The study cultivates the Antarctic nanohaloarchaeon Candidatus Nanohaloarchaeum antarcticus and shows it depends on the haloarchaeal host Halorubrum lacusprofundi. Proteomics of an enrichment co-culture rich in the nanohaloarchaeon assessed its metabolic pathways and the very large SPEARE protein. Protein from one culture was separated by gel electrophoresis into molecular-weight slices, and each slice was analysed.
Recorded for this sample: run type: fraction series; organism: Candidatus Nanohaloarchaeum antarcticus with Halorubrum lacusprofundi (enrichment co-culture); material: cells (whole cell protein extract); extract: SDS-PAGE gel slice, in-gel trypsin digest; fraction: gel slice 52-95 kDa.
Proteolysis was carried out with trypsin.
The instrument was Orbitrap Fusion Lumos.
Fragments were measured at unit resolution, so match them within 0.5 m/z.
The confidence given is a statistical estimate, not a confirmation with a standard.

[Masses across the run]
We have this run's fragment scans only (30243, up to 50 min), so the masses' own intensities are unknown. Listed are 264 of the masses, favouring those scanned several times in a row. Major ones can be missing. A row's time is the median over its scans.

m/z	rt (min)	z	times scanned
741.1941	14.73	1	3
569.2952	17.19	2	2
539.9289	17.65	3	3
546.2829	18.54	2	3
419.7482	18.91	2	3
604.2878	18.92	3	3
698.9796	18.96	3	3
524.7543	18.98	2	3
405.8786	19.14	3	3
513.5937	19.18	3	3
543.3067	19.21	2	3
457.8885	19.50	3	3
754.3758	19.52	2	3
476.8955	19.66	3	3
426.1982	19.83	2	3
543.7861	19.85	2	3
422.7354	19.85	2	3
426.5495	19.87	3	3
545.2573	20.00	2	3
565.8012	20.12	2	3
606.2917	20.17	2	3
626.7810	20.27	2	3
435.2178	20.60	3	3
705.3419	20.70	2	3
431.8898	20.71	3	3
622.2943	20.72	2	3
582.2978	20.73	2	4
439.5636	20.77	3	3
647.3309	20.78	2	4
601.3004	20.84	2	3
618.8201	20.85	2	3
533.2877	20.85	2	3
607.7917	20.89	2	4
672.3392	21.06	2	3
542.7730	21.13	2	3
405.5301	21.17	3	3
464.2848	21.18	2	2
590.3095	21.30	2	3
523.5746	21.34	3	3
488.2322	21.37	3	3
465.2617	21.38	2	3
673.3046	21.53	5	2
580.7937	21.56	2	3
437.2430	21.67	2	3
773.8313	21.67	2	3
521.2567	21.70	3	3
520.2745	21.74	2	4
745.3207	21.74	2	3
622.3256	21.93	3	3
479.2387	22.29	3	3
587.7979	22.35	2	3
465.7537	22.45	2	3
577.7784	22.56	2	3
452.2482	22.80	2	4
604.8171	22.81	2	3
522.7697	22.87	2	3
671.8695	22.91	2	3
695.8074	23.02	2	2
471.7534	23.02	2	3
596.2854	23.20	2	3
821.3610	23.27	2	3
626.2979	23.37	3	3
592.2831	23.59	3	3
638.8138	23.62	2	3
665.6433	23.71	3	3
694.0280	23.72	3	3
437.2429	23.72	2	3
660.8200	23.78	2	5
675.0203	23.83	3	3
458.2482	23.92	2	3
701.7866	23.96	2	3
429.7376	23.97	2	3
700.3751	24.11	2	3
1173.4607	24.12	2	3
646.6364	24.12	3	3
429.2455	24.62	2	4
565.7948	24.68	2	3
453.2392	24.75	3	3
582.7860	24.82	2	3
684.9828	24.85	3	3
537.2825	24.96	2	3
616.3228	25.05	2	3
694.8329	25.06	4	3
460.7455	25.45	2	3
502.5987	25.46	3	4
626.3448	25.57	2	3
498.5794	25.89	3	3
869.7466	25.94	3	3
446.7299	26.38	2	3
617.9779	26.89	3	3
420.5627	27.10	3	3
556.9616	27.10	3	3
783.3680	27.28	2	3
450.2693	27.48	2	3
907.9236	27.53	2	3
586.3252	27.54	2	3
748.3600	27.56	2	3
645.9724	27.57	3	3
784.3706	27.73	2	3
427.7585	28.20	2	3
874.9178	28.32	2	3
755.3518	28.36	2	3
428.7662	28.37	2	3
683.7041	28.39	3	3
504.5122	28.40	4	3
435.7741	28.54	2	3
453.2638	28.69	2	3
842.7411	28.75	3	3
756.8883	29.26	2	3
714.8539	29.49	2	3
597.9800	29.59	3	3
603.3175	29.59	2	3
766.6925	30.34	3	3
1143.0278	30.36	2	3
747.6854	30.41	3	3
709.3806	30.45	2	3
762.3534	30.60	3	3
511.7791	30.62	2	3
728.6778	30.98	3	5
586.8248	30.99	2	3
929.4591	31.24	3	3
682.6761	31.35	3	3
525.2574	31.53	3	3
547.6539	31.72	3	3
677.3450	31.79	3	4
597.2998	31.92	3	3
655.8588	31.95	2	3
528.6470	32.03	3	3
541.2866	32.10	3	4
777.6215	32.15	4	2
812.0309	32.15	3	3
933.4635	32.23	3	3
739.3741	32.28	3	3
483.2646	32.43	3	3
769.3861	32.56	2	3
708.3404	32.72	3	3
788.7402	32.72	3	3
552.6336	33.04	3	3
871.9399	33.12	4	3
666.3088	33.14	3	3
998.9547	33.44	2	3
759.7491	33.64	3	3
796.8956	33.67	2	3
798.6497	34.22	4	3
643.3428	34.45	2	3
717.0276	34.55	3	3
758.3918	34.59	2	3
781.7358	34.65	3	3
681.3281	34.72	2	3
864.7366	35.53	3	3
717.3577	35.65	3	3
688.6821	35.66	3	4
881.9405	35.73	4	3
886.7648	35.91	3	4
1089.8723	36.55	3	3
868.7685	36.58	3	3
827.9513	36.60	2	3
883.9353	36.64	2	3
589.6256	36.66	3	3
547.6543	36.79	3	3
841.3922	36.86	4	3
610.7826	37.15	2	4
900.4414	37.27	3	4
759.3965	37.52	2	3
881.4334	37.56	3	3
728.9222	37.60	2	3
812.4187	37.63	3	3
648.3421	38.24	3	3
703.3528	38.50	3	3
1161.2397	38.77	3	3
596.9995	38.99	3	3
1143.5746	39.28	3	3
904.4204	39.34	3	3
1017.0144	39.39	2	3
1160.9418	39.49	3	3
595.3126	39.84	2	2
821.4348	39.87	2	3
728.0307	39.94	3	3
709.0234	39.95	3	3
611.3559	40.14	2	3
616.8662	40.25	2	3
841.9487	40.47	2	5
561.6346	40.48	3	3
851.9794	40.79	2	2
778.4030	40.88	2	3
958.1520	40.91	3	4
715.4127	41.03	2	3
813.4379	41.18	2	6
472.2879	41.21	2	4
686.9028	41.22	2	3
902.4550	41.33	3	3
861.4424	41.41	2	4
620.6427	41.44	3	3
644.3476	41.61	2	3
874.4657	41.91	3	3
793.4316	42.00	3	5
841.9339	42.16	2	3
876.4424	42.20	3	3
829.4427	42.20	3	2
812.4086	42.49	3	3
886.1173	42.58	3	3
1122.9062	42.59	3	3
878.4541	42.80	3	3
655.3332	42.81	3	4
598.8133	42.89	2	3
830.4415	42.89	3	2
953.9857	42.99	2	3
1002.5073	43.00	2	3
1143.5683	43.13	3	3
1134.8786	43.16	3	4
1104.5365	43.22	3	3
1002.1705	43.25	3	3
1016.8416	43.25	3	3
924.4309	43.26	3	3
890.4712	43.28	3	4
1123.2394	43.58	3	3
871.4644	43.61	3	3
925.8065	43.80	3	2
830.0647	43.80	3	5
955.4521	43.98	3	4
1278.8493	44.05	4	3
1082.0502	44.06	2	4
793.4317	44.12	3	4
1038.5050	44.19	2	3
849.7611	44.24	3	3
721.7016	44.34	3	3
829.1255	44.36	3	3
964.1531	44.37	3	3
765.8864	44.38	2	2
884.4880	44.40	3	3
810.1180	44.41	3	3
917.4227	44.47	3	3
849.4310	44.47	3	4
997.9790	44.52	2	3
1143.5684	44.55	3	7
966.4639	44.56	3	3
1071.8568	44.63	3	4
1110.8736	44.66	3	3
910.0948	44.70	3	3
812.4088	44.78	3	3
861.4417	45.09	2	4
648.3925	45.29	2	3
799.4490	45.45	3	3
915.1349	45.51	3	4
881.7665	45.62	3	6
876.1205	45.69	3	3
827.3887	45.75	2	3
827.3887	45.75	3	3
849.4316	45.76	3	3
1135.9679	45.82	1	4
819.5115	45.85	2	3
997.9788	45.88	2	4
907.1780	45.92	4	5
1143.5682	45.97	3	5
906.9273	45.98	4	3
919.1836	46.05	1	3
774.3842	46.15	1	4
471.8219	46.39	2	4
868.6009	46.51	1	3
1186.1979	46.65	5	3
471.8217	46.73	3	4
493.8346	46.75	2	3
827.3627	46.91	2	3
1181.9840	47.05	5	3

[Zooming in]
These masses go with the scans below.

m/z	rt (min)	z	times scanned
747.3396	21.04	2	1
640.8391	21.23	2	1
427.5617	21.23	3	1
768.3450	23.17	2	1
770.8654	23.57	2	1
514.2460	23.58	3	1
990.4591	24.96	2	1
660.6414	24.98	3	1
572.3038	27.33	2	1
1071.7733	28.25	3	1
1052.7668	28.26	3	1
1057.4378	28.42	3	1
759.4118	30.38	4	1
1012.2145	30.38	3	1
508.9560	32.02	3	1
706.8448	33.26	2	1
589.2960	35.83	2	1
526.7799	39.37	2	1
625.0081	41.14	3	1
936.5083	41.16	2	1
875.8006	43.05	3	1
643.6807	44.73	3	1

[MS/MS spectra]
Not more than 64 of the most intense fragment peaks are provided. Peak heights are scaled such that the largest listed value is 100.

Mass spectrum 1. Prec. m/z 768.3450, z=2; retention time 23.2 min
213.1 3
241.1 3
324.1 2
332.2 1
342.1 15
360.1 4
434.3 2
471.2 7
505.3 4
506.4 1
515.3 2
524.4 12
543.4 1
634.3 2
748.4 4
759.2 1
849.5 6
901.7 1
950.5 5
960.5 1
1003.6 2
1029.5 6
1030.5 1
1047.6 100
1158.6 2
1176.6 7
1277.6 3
Suggested sequence: (+42.01)-SETEPTTNEATSAR (very strong)
Peak annotations: y_10 1047.6 | b_3-H2O 342.1 | y_10++ 524.4 | y_11 1176.6 | b_4-H2O 471.2 | y_10-H2O 1029.5 | y_8 849.5 | y_9 950.5 | b_3 360.1 | y_7 748.4 | y_5 505.3 | b_2-H2O 241.1 | y_12 1277.6 | y_4 434.3 | y_6 634.3 | y_11-H2O 1158.6 | a_3 332.2 | y_5 13C 506.4

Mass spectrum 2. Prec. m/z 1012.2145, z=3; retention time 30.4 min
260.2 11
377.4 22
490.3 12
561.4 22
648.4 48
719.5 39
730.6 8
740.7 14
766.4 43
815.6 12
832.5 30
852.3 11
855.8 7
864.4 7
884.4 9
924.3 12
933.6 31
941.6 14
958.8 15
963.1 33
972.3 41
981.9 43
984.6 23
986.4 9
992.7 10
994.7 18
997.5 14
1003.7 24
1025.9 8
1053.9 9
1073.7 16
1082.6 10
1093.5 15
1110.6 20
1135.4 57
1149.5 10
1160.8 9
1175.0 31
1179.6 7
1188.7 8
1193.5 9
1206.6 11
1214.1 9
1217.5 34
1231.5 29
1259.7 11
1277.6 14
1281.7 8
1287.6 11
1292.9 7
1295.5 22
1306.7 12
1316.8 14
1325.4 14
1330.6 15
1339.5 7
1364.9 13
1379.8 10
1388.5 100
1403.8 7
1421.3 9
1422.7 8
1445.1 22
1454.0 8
Suggested sequence: TRKPAPDSRPVVLTIAGSDSGGGAGIQADLK (very strong)
Peak annotations: b_29++ 1388.5 | y_24++ 1135.4 | b_7 766.4 | b_19++ 981.9 | b_25++ 1175.0 | b_26++ 1231.5 | b_27++ 1295.5 | b_30++ 1445.1 | b_23++ 1110.6 | y_12 1073.7 | b_28++ 1330.6 | y_28++ 1325.4 | y_8 815.6 | b_18++ 924.3 | b_12-NH3 1287.6 | b_16++ 852.3 | y_2 260.2 | y_11 986.4 | b_21++ 1053.9 | y_13 1188.7 | y_16 1403.8

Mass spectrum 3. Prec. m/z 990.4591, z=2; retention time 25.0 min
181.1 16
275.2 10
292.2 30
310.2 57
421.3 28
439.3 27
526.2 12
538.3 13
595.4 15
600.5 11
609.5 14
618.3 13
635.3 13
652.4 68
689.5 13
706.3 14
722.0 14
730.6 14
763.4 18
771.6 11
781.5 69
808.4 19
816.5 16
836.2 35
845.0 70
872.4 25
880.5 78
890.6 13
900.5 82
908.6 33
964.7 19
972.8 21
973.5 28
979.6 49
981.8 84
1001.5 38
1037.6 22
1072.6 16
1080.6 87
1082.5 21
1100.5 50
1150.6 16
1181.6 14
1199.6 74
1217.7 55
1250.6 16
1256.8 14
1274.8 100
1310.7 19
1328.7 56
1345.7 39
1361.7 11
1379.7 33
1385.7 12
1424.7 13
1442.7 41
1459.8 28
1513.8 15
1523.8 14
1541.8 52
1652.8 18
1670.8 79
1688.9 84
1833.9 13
Suggested sequence: YQGGDNAGHTVVEGGVEYK (very strong)
Peak annotations: y_12 1274.8 | y_10 1080.6 | parent-H2O++ 981.8 | y_17 1688.9 | b_9 900.5 | b_17 1670.8 | y_8 880.5 | b_12 1199.6 | y_17++ 845.0 | y_7 781.5 | y_6 652.4 | y_2 310.2 | b_13 1328.7 | y_11 1217.7 | b_16 1541.8 | b_11 1100.5 | y_9 979.6 | b_15 1442.7 | y_13 1345.7 | b_10 1001.5 | b_17++ or y_17-H2O++ 836.2 | b_2 292.2 | y_14 1459.8 | y_3-H2O 421.3 | y_3 439.3 | a_9 872.4 | b_11-H2O 1082.5 | b_13-H2O 1310.7 | b_17-H2O 1652.8 | b_8 763.4 | a_11 1072.6 | y_16++ 816.5 | y_5 595.4 | a_16 1513.8 | y_14++ 730.6 | b_16-H2O 1523.8 | y_11++ 609.5 | b_12-H2O 1181.6 | b_7 706.3 | b_18 1833.9 | b_15-H2O 1424.7 | b_6 635.3 | b_6-NH3 618.3 | y_4 538.3 | b_14 1385.7 | b_12++ or y_11-H2O++ 600.5 | b_16++ 771.6 | b_2-NH3 275.2

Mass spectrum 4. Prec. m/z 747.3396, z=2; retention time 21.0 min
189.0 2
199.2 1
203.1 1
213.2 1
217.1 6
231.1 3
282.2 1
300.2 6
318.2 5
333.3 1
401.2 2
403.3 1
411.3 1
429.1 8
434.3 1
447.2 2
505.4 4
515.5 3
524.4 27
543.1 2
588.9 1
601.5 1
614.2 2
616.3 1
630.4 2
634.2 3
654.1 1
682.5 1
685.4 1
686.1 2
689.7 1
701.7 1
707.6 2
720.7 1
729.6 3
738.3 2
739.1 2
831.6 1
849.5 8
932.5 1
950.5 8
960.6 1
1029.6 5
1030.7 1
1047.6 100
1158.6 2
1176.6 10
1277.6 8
Compared with scan 1, this peptide measures about 42.01 Da lighter. Shared peaks include that scan's y_4, y_5, y_8, y_9, y_10, y_10++, y_11 and y_12. Moved by the same mass: that scan's b_3 to 318.2.
Suggested sequence: SETEPTTNEATSAR (very strong)
Peak annotations: y_10 1047.6 | y_10++ 524.4 | y_11 1176.6 | y_8 849.5 | y_9 950.5 | y_12 1277.6 | b_4-H2O 429.1 | b_3-H2O 300.2 | b_2 217.1 | b_3 318.2 | y_10-H2O 1029.6 | y_5 505.4 | y_10-H2O++ 515.5 | parent-NH3++ 739.1 | a_2 189.0 | y_4 434.3 | y_10-H2O 13C 1030.7

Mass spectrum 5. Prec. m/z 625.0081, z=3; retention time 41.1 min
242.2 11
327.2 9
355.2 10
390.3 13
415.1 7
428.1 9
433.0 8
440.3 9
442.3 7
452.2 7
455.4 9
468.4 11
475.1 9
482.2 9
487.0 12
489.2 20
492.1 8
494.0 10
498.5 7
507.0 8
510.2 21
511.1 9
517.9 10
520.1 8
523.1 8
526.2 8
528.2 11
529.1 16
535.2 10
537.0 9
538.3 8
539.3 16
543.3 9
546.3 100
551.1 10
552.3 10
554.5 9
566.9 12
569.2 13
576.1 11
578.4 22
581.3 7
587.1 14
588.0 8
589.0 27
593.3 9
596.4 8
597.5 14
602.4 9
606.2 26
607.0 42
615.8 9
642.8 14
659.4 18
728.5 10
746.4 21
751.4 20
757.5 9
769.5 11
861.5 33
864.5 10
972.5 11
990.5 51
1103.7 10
Suggested sequence: VAAIIAETIEDSLGVNTR picked at isotope +1 (very strong)
Peak annotations: y_5 546.3 | y_9 990.5 | b_12++ 607.0 | y_8 861.5 | y_7 746.4 | b_8-H2O 751.4 | y_4 489.2 | y_6 659.4 | b_6 539.3 | y_3 390.3 | y_9-H2O 972.5 | b_3 242.2 | b_8 769.5 | b_5 468.4 | y_10++ 552.3 | b_4 355.2 | y_10 1103.7 | y_7-H2O 728.5 | a_5 440.3 | b_9-H2O++ 433.0

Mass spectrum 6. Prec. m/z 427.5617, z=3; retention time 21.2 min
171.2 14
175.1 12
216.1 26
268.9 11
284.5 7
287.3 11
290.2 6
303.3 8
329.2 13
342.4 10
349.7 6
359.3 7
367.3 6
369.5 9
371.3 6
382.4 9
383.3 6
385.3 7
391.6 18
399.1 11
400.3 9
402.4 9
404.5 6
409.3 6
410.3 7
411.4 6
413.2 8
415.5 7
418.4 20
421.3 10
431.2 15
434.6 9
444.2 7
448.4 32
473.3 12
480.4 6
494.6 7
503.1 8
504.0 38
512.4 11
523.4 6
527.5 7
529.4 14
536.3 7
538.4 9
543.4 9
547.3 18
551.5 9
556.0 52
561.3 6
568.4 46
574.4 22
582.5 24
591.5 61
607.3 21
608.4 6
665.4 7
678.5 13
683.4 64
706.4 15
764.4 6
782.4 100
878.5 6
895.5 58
Suggested sequence: VASQIVDHQQR (very strong)
Peak annotations: y_6 782.4 | y_5 683.4 | y_10++ 591.5 | y_7 895.5 | y_9++ 556.0 | y_4 568.4 | y_7++ 448.4 | y_3++ 216.1 | y_6++ 391.6 | y_3 431.2 | b_2 171.2 | y_1 175.1 | y_8++ 512.4 | y_5++ 342.4 | y_2 303.3 | y_3-H2O 413.2 | y_6-H2O 764.4

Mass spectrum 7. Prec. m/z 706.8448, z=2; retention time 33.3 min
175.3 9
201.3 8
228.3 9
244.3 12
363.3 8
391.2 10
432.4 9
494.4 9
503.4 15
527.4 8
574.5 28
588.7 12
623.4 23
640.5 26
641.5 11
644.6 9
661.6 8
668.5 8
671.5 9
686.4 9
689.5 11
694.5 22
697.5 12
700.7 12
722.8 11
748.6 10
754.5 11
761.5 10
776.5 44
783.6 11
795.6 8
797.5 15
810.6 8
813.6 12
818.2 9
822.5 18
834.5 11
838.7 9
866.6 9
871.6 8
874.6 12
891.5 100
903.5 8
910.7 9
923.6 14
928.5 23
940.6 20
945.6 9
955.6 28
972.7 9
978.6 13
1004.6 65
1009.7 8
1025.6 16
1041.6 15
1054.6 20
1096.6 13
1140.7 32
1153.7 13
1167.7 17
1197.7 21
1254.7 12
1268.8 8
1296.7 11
Suggested sequence: ASSYLDAMAASGIR (very strong)
Peak annotations: y_9 891.5 | y_10 1004.6 | y_8 776.5 | y_6 574.5 | y_11 1167.7 | y_5 503.4 | y_12 1254.7 | b_4-H2O 391.2 | y_4 432.4 | y_13++ 671.5 | a_5 494.4 | y_1 175.3

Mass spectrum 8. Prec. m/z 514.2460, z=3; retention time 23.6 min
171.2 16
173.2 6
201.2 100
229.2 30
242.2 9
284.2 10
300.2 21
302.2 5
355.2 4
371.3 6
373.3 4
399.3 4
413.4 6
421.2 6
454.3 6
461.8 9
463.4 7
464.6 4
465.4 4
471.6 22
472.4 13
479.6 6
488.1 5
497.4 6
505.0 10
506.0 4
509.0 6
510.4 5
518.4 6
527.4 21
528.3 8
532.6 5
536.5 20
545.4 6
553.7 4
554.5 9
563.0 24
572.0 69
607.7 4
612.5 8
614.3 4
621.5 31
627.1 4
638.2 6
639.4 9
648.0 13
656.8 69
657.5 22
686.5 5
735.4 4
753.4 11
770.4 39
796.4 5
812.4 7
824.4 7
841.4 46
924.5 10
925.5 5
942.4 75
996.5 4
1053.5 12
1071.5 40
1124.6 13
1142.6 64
Suggested sequence: DIAVAETANQDEHK (very strong)
Peak annotations: a_2 201.2 | y_8 942.4 | y_12++ 656.8 | y_10++ 572.0 | y_10 1142.6 | y_7 841.4 | y_9 1071.5 | y_6 770.4 | y_11++ 621.5 | b_2 229.2 | y_10-H2O++ 563.0 | y_8++ 471.6 | y_9-H2O++ 527.4 | b_3 300.2 | y_9++ 536.5 | y_12-H2O++ 648.0 | y_10-H2O 1124.6 | y_9-H2O 1053.5 | y_6-NH3 or b_8-H2O 753.4 | y_8-H2O 924.5 | y_2 284.2 | y_4 528.3 | y_7-NH3 824.4 | a_4 371.3 | y_7++ 421.2 | y_3 413.4 | b_10-NH3 996.5 | b_4 399.3

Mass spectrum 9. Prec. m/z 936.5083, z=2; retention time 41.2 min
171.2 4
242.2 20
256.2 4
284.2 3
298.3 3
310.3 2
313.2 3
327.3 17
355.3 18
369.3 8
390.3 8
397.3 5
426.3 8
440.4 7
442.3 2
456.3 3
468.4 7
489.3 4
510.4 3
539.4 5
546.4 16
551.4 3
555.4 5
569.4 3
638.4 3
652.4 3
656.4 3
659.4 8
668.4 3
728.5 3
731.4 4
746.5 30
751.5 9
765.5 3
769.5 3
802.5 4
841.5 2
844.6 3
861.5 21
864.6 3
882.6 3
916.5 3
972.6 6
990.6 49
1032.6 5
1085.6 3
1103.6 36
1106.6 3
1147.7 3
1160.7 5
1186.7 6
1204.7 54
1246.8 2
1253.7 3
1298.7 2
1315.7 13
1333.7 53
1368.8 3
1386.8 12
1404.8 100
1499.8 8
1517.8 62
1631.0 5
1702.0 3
Suggested sequence: VAAIIAETIEDSLGVNTR (very strong)
Peak annotations: y_13 1404.8 | y_14 1517.8 | y_11 1204.7 | y_12 1333.7 | y_9 990.6 | y_10 1103.6 | y_7 746.5 | y_8 861.5 | b_3 242.2 | b_4 355.3 | a_4 327.3 | y_5 546.4 | y_12-H2O 1315.7 | y_13-H2O 1386.8 | b_8-H2O 751.5 | y_14-H2O 1499.8 | y_6 659.4 | y_3 390.3 | b_5 468.4 | a_5 440.4 | y_9-H2O 972.6 | y_11-H2O 1186.7 | b_6 539.4 | y_15 1631.0 | y_4 489.3 | b_2 171.2 | b_9-H2O 864.6 | b_7 668.4 | b_9 882.6 | b_8 769.5 | y_16 1702.0 | y_10-H2O 1085.6 | y_8-NH3 844.6 | y_7-H2O 728.5 | a_13 1298.7

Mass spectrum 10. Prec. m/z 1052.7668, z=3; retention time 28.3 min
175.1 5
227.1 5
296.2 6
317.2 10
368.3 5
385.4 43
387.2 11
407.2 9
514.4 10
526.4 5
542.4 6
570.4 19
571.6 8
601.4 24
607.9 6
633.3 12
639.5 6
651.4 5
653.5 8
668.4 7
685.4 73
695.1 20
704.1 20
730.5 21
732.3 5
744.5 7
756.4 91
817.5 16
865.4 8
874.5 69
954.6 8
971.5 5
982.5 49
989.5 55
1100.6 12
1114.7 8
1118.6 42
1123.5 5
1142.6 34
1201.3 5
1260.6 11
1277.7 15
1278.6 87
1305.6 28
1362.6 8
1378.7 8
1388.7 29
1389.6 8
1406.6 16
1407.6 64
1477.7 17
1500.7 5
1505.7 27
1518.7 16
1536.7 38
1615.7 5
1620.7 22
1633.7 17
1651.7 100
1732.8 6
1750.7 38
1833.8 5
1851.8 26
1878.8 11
Suggested sequence: RC(+57.02)PGVDAPEC(+57.02)YTVDEEC(+57.02)EDGSESEPIR (very strong)
Peak annotations: y_14 1651.7 | b_7 756.4 | y_11 1278.6 | b_6 685.4 | y_8 874.5 | y_12 1407.6 | y_9 989.5 | b_9 982.5 | y_3 385.4 | y_10 1118.6 | y_15 1750.7 | y_13 1536.7 | b_10 1142.6 | b_12-H2O 1388.7 | b_11 1305.6 | b_13 1505.7 | y_16 1851.8 | y_5 601.4 | b_14 1620.7 | y_6 730.5 | b_12++ 704.1 | b_5 570.4 | a_13 1477.7 | y_14-H2O 1633.7 | y_13-H2O 1518.7 | y_7 817.5 | b_12 1406.6 | a_11 1277.7 | y_10-H2O 1100.6 | b_16 1878.8 | y_11-H2O 1260.6 | y_4 514.4 | b_2 317.2 | a_12 1378.7 | a_9 954.6 | b_5 13C 571.6 | b_11++ 653.5 | b_6-NH3 668.4 | b_13-H2O++ 744.5 | a_5 542.4 | y_9-H2O 971.5 | y_3-NH3 368.3 | y_26++ 1500.7 | y_16-H2O 1833.8 | y_20++ 1201.3 | y_1 175.1

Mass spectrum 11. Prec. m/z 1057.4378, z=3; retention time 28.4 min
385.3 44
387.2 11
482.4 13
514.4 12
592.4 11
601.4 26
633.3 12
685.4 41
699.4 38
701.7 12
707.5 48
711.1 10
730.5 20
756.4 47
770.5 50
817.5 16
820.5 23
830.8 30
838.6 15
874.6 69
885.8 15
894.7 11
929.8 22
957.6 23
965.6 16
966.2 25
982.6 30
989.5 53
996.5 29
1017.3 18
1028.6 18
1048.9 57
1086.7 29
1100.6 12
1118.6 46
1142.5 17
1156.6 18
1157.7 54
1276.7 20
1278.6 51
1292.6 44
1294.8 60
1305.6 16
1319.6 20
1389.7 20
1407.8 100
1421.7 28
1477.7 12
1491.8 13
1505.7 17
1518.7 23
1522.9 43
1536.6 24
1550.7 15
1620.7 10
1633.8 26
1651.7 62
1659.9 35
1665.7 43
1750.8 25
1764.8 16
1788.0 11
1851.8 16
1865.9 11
Suggested sequence: not identified

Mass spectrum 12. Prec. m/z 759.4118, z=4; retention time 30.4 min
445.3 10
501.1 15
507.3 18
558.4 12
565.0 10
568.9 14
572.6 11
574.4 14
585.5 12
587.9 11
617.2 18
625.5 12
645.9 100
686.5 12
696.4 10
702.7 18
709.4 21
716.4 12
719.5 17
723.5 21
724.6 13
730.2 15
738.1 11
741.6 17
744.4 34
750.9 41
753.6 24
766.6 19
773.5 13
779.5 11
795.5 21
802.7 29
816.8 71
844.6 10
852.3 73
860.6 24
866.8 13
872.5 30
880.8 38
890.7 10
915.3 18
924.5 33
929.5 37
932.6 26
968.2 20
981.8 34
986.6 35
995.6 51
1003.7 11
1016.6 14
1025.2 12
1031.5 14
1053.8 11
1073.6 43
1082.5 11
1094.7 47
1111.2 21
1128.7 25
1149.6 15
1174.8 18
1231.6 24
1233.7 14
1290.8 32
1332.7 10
Same neutral mass as scan 2, in a different charge state and at about the same time. Recurring here: that scan's b_16++, b_18++, b_19++, b_21++, b_25++, b_26++, y_11 and y_12.
Suggested sequence: TRKPAPDSRPVVLTIAGSDSGGGAGIQADLK (very strong)
Peak annotations: b_16++ 852.3 | b_15++ 816.8 | y_12 1073.6 | b_17++ 880.8 | y_10 929.5 | y_11 986.6 | y_7 744.4 | b_19++ 981.8 | b_18++ 924.5 | y_9 872.5 | b_26++ 1231.6 | b_13++ 709.4 | y_16++ or b_21+++ 702.7 | b_25++ 1174.8 | y_5 574.4 | b_20++ 1025.2 | b_21++ 1053.8 | y_15 1332.7

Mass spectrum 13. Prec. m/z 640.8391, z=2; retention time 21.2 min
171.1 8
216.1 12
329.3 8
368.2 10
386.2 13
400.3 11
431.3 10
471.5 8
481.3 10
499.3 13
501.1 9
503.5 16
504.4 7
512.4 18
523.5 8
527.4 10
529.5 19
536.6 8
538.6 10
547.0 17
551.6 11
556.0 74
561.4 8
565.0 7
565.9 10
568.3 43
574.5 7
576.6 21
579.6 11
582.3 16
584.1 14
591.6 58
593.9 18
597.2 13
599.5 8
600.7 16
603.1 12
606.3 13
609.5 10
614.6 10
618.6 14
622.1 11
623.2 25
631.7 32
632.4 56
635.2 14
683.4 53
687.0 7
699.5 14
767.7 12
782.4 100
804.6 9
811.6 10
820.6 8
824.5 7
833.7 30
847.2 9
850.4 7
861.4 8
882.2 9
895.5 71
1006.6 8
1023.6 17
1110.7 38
The same neutral mass as scan 6, in a different charge state and at about the same time. Recurring here: scan 6's y_3, y_4, y_5, y_6, y_7, y_8++, y_9++ and y_10++.
Suggested sequence: VASQIVDHQQR (very strong)
Peak annotations: y_6 782.4 | y_9++ 556.0 | y_7 895.5 | y_10++ 591.6 | y_5 683.4 | y_4 568.3 | y_9 1110.7 | parent-H2O++ 631.7 | y_8++ 512.4 | y_8 1023.6 | b_5 499.3 | b_4 386.2 | b_4-H2O 368.2 | b_5-H2O 481.3 | y_3 431.3 | b_2 171.1 | y_8-NH3 1006.6 | b_8 850.4

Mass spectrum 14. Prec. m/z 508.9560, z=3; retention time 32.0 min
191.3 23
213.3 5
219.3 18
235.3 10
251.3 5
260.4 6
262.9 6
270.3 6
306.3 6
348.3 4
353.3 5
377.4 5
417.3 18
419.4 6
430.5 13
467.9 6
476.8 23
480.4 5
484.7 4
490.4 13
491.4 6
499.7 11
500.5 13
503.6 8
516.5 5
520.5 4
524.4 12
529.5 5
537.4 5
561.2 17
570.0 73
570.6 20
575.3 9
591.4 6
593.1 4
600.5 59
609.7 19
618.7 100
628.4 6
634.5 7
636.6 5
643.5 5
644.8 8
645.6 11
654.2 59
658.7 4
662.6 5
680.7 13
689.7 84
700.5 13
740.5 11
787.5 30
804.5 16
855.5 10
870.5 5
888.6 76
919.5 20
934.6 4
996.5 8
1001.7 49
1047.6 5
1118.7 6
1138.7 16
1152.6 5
Suggested sequence: FAAPHLTSGNVGLLK (very strong)
Peak annotations: y_12++ 618.7 | y_14++ 689.7 | y_9 888.6 | y_11++ 570.0 | y_13++ 654.2 | y_10 1001.7 | y_8 787.5 | y_12-H2O++ 609.7 | b_2 219.3 | y_11 1138.7 | y_7 700.5 | y_14-H2O++ 680.7 | y_4 430.5 | b_5 524.4 | b_10 996.5 | b_5++ 262.9 | y_2 260.4 | b_12 1152.6 | y_5 529.5 | y_9-H2O 870.5 | y_6 643.5

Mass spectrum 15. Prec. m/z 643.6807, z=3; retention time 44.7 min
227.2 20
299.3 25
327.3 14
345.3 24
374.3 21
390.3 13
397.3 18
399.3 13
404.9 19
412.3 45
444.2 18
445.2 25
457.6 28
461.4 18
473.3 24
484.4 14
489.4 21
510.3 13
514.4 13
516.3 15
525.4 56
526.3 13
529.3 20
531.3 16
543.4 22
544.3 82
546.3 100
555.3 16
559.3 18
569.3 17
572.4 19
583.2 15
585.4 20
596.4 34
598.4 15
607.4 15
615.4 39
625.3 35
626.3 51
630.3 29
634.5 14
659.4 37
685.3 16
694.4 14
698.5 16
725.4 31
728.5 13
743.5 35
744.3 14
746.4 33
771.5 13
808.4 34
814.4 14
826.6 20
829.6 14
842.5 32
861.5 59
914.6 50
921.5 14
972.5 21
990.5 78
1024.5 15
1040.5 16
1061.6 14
Relative to scan 9, this peptide measures about 57.02 Da heavier. The peaks in common include that scan's y_3, y_4, y_5, y_6, y_7, y_8 and y_9. Shifted by that mass: scan 9's b_3 to 299.3, b_4 to 412.3, b_5 to 525.4, b_6 to 596.4, b_7 to 725.4.
Suggested sequence: (+57.02)-VAAIIAETIEDSLGVNTR (moderate)
Peak annotations: y_5 546.3 | y_9 990.5 | y_8 861.5 | b_5 525.4 | b_4 412.3 | y_6 659.4 | b_6 596.4 | b_8-H2O 808.4 | y_7 746.4 | b_7 725.4 | b_3 299.3 | y_4 489.4 | b_8 826.6 | y_5-NH3 529.3 | b_9-H2O++ 461.4 | y_3 390.3 | b_5 13C 526.3 | y_7-H2O 728.5

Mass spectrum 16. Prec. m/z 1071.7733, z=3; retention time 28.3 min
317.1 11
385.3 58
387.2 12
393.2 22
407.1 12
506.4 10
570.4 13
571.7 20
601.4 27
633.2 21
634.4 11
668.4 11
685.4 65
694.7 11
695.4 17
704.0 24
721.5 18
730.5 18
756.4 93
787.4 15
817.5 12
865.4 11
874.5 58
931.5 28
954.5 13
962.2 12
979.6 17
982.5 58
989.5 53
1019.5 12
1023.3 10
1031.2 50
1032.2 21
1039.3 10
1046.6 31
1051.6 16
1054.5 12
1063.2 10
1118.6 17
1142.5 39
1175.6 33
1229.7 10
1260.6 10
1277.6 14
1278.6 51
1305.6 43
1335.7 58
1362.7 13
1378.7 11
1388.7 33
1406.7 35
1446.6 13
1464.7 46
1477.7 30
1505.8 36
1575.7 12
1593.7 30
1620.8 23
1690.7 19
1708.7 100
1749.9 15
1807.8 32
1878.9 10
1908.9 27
Suggested sequence: RC(+57.02)PGVDAPEC(+57.02)YTVDEEC(+57.02)E(+57.02)DGSESEPIR (very weak); else RC(+57.02)PGVDAPEC(+57.02)YTVDEE(+57.02)C(+57.02)EDGSESEPIR (very weak); else RC(+57.02)PGVDAPEC(+57.02)YTVDEEC(+57.02)EDGSE(+57.02)SEPIR (very weak); else RC(+57.02)PGVDAPEC(+57.02)YTVDEEC(+57.02)EDGSESE(+57.02)PIR (very weak)
Same sequence; the site is what is uncertain.
Peak annotations under the best match: y_14 1708.7 | b_7 756.4 | b_6 685.4 | y_11 1335.7 | b_9 982.5 | y_3 385.3 | y_8 874.5 | y_9 989.5 | y_12 1464.7 | b_11 1305.6 | b_10 1142.5 | b_13 1505.8 | b_12 1406.7 | y_10 1175.6 | b_12-H2O 1388.7 | y_15 1807.8 | y_13 1593.7 | y_16 1908.9 | y_5 601.4 | b_12++ 704.0 | b_14 1620.8 | b_10++ 571.7 | y_14-H2O 1690.7 | y_6 730.5 | b_15 1749.9 | a_11 1277.6 | a_9 954.5 | b_5 570.4 | y_12-H2O 1446.6 | y_13-H2O 1575.7 | y_7 817.5 | b_2 317.1 | y_11++ or b_6-NH3 668.4 | a_12 1378.7 | y_20++ 1229.7 | b_16 1878.9

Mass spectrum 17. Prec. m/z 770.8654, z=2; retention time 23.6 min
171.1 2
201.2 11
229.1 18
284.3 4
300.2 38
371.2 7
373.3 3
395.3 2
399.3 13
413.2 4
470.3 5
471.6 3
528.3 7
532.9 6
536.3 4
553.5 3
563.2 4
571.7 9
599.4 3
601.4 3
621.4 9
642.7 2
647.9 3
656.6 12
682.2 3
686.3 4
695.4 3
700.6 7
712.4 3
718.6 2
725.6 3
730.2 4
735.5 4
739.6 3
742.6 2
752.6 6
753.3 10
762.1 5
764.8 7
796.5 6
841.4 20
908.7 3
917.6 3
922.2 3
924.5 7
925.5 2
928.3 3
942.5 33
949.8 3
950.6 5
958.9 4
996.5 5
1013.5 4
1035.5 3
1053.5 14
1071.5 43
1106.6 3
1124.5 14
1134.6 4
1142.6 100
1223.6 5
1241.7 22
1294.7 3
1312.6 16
The same neutral mass as scan 8, at another charge and at about the same time. The peaks in common include that scan's y_4, y_7, y_8, y_9, y_9++, y_10, y_10++ and y_11++.
Suggested sequence: DIAVAETANQDEHK (very strong)
Peak annotations: y_10 1142.6 | y_9 1071.5 | b_3 300.2 | y_8 942.5 | y_11 1241.7 | y_7 841.4 | b_2 229.1 | y_12 1312.6 | y_10-H2O 1124.5 | y_9-H2O 1053.5 | b_4 399.3 | a_2 201.2 | y_6-NH3 or b_8-H2O 753.3 | y_10++ 571.7 | y_11++ 621.4 | a_4 371.2 | y_4 528.3 | y_8-H2O 924.5 | b_5 470.3 | b_10-NH3 996.5 | y_11-H2O 1223.6 | y_2 284.3 | y_3 413.2 | b_10 1013.5 | y_9++ 536.3 | b_6 599.4 | y_12-H2O 1294.7 | y_3-H2O 395.3

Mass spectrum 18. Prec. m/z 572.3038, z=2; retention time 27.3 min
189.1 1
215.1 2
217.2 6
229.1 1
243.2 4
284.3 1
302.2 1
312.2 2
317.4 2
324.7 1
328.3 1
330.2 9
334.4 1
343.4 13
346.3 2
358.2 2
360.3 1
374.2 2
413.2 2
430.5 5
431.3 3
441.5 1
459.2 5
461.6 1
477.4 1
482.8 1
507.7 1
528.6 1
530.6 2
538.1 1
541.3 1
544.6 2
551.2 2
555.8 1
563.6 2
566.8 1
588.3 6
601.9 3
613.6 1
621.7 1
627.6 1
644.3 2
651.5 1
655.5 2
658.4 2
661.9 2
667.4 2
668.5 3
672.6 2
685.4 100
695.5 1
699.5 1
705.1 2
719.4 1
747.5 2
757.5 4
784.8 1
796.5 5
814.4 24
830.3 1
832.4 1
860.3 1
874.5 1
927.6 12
Suggested sequence: TDIEPGTLAAR (very strong)
Peak annotations: y_7 685.4 | y_8 814.4 | y_7++ 343.4 | y_9 927.6 | b_3 330.2 | y_6 588.3 | b_2 217.2 | b_4 459.2 | y_4 430.5 | y_8-H2O 796.5 | y_7-NH3 668.5 | y_7-H2O 667.4

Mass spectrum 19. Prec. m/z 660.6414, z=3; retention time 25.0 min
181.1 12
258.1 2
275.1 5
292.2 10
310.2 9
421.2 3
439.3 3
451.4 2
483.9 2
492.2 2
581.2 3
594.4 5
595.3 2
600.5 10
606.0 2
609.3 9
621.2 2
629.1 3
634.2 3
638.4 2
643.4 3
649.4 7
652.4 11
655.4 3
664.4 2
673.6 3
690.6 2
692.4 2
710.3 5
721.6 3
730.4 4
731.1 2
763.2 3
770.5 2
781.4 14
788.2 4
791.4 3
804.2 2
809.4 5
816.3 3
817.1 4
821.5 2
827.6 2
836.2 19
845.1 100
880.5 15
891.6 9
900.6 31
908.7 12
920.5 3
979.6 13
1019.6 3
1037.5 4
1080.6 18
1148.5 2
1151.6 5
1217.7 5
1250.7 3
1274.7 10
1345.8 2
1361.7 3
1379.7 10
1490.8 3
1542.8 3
Same neutral mass as scan 3, at another charge and at about the same time. Shared peaks include scan 3's y_10, y_11, y_11++, y_12, y_13, y_14++, y_16++ and y_17++.
Suggested sequence: YQGGDNAGHTVVEGGVEYK (very strong)
Peak annotations: y_17++ 845.1 | b_17++ or y_17-H2O++ 836.2 | y_10 1080.6 | y_8 880.5 | y_7 781.4 | y_9 979.6 | b_18-H2O++ 908.7 | y_6 652.4 | b_2 292.2 | b_12++ or y_11-H2O++ 600.5 | y_12 1274.7 | y_2 310.2 | y_11++ 609.3 | y_11 1217.7 | b_2-NH3 275.1 | y_15++ 788.2 | y_14++ 730.4 | y_3 439.3 | y_3-H2O 421.2 | y_16++ 816.3 | y_13++ 673.6 | b_10-H2O++ 492.2 | y_13 1345.8

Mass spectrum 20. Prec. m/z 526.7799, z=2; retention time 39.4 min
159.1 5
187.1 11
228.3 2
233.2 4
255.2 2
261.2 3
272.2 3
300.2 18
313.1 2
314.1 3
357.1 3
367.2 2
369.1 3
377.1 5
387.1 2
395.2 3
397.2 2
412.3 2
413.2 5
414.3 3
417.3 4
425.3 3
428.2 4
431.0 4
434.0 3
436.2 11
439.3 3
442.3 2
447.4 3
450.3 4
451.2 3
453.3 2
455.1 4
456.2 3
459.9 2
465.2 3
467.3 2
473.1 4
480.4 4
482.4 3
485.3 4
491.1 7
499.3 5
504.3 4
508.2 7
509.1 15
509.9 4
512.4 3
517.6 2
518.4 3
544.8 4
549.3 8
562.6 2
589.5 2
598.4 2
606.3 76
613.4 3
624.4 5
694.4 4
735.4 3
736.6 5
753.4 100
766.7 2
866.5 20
Suggested sequence: DALFGLFNR (very strong)
Peak annotations: y_6 753.4 | y_5 606.3 | y_7 866.5 | b_3 300.2 | b_2 187.1 | y_3 436.2 | y_4 549.3 | a_2 159.1 | b_5 504.3

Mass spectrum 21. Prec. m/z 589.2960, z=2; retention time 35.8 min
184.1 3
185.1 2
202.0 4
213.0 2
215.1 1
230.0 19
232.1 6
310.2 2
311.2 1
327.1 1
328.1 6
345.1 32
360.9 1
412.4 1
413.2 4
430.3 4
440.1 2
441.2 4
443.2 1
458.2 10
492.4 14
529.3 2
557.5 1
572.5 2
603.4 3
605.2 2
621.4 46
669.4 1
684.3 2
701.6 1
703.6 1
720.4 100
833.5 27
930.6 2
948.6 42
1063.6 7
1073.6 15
Suggested sequence: NDDIVEFLGR (very strong)
Peak annotations: y_6 720.4 | y_5 621.4 | y_8 948.6 | b_3 345.1 | y_7 833.5 | b_2 230.0 | y_4 492.4 | b_4 458.2 | y_9 1063.6 | y_2 232.1 | a_4 430.3 | b_4-NH3 441.2 | a_2 202.0 | y_5-H2O 603.4 | b_2-NH3 213.0

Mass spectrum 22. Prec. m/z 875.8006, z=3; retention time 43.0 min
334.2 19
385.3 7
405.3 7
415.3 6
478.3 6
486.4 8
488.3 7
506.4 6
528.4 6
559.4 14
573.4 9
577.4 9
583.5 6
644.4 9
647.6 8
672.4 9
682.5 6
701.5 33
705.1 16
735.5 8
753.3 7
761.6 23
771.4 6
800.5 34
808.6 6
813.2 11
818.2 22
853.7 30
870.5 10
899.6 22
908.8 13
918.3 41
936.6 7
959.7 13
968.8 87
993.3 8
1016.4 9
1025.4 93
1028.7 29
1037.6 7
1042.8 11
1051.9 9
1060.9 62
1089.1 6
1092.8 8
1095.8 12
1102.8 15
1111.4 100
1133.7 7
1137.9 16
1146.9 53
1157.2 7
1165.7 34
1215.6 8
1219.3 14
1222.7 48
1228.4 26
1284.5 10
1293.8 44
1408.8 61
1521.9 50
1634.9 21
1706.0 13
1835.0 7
Suggested sequence: GIYATALTEALLDAGHEVVGASTPIR (very strong)
Peak annotations: y_22++ 1111.4 | y_20++ 1025.4 | y_19++ 968.8 | y_21++ 1060.9 | y_14 1408.8 | y_23++ 1146.9 | y_15 1521.9 | y_12 1222.7 | y_13 1293.8 | y_18++ 918.3 | y_11 1165.7 | y_8 800.5 | y_7 701.5 | y_17++ 853.7 | y_10 1028.7 | y_24++ 1228.4 | y_15++ 761.6 | y_16++ 818.2 | y_9 899.6 | y_16 1634.9 | b_3 334.2 | y_23-H2O++ 1137.9 | y_14++ 705.1 | b_6-H2O 559.4 | y_24-H2O++ 1219.3 | y_19-H2O++ 959.7 | y_17 1706.0 | b_6 577.4 | y_6 644.4 | y_5 573.4 | b_7-H2O 672.4 | y_4 486.4 | y_13++ 647.6 | y_3 385.3 | b_4 405.3 | y_18 1835.0 | b_5-H2O 488.3 | y_11++ 583.5 | a_5 478.3 | b_5 506.4

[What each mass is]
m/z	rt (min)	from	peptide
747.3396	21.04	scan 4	SETEPTTNEATSAR
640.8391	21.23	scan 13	VASQIVDHQQR
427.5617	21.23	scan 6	VASQIVDHQQR
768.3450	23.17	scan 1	(+42.01)-SETEPTTNEATSAR
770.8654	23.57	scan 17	DIAVAETANQDEHK
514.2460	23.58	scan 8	DIAVAETANQDEHK
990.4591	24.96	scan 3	YQGGDNAGHTVVEGGVEYK
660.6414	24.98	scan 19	YQGGDNAGHTVVEGGVEYK
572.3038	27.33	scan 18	TDIEPGTLAAR
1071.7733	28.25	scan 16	RC(+57.02)PGVDAPEC(+57.02)YTVDEEC(+57.02)E(+57.02)DGSESEPIR (only a guess)
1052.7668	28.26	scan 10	RC(+57.02)PGVDAPEC(+57.02)YTVDEEC(+57.02)EDGSESEPIR
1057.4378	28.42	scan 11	not assigned
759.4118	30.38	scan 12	TRKPAPDSRPVVLTIAGSDSGGGAGIQADLK
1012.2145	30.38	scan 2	TRKPAPDSRPVVLTIAGSDSGGGAGIQADLK
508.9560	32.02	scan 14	FAAPHLTSGNVGLLK
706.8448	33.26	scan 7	ASSYLDAMAASGIR
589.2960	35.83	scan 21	NDDIVEFLGR
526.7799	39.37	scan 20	DALFGLFNR
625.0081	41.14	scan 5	VAAIIAETIEDSLGVNTR picked at isotope +1
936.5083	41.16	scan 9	VAAIIAETIEDSLGVNTR
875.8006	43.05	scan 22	GIYATALTEALLDAGHEVVGASTPIR
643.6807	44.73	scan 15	(+57.02)-VAAIIAETIEDSLGVNTR (uncertain)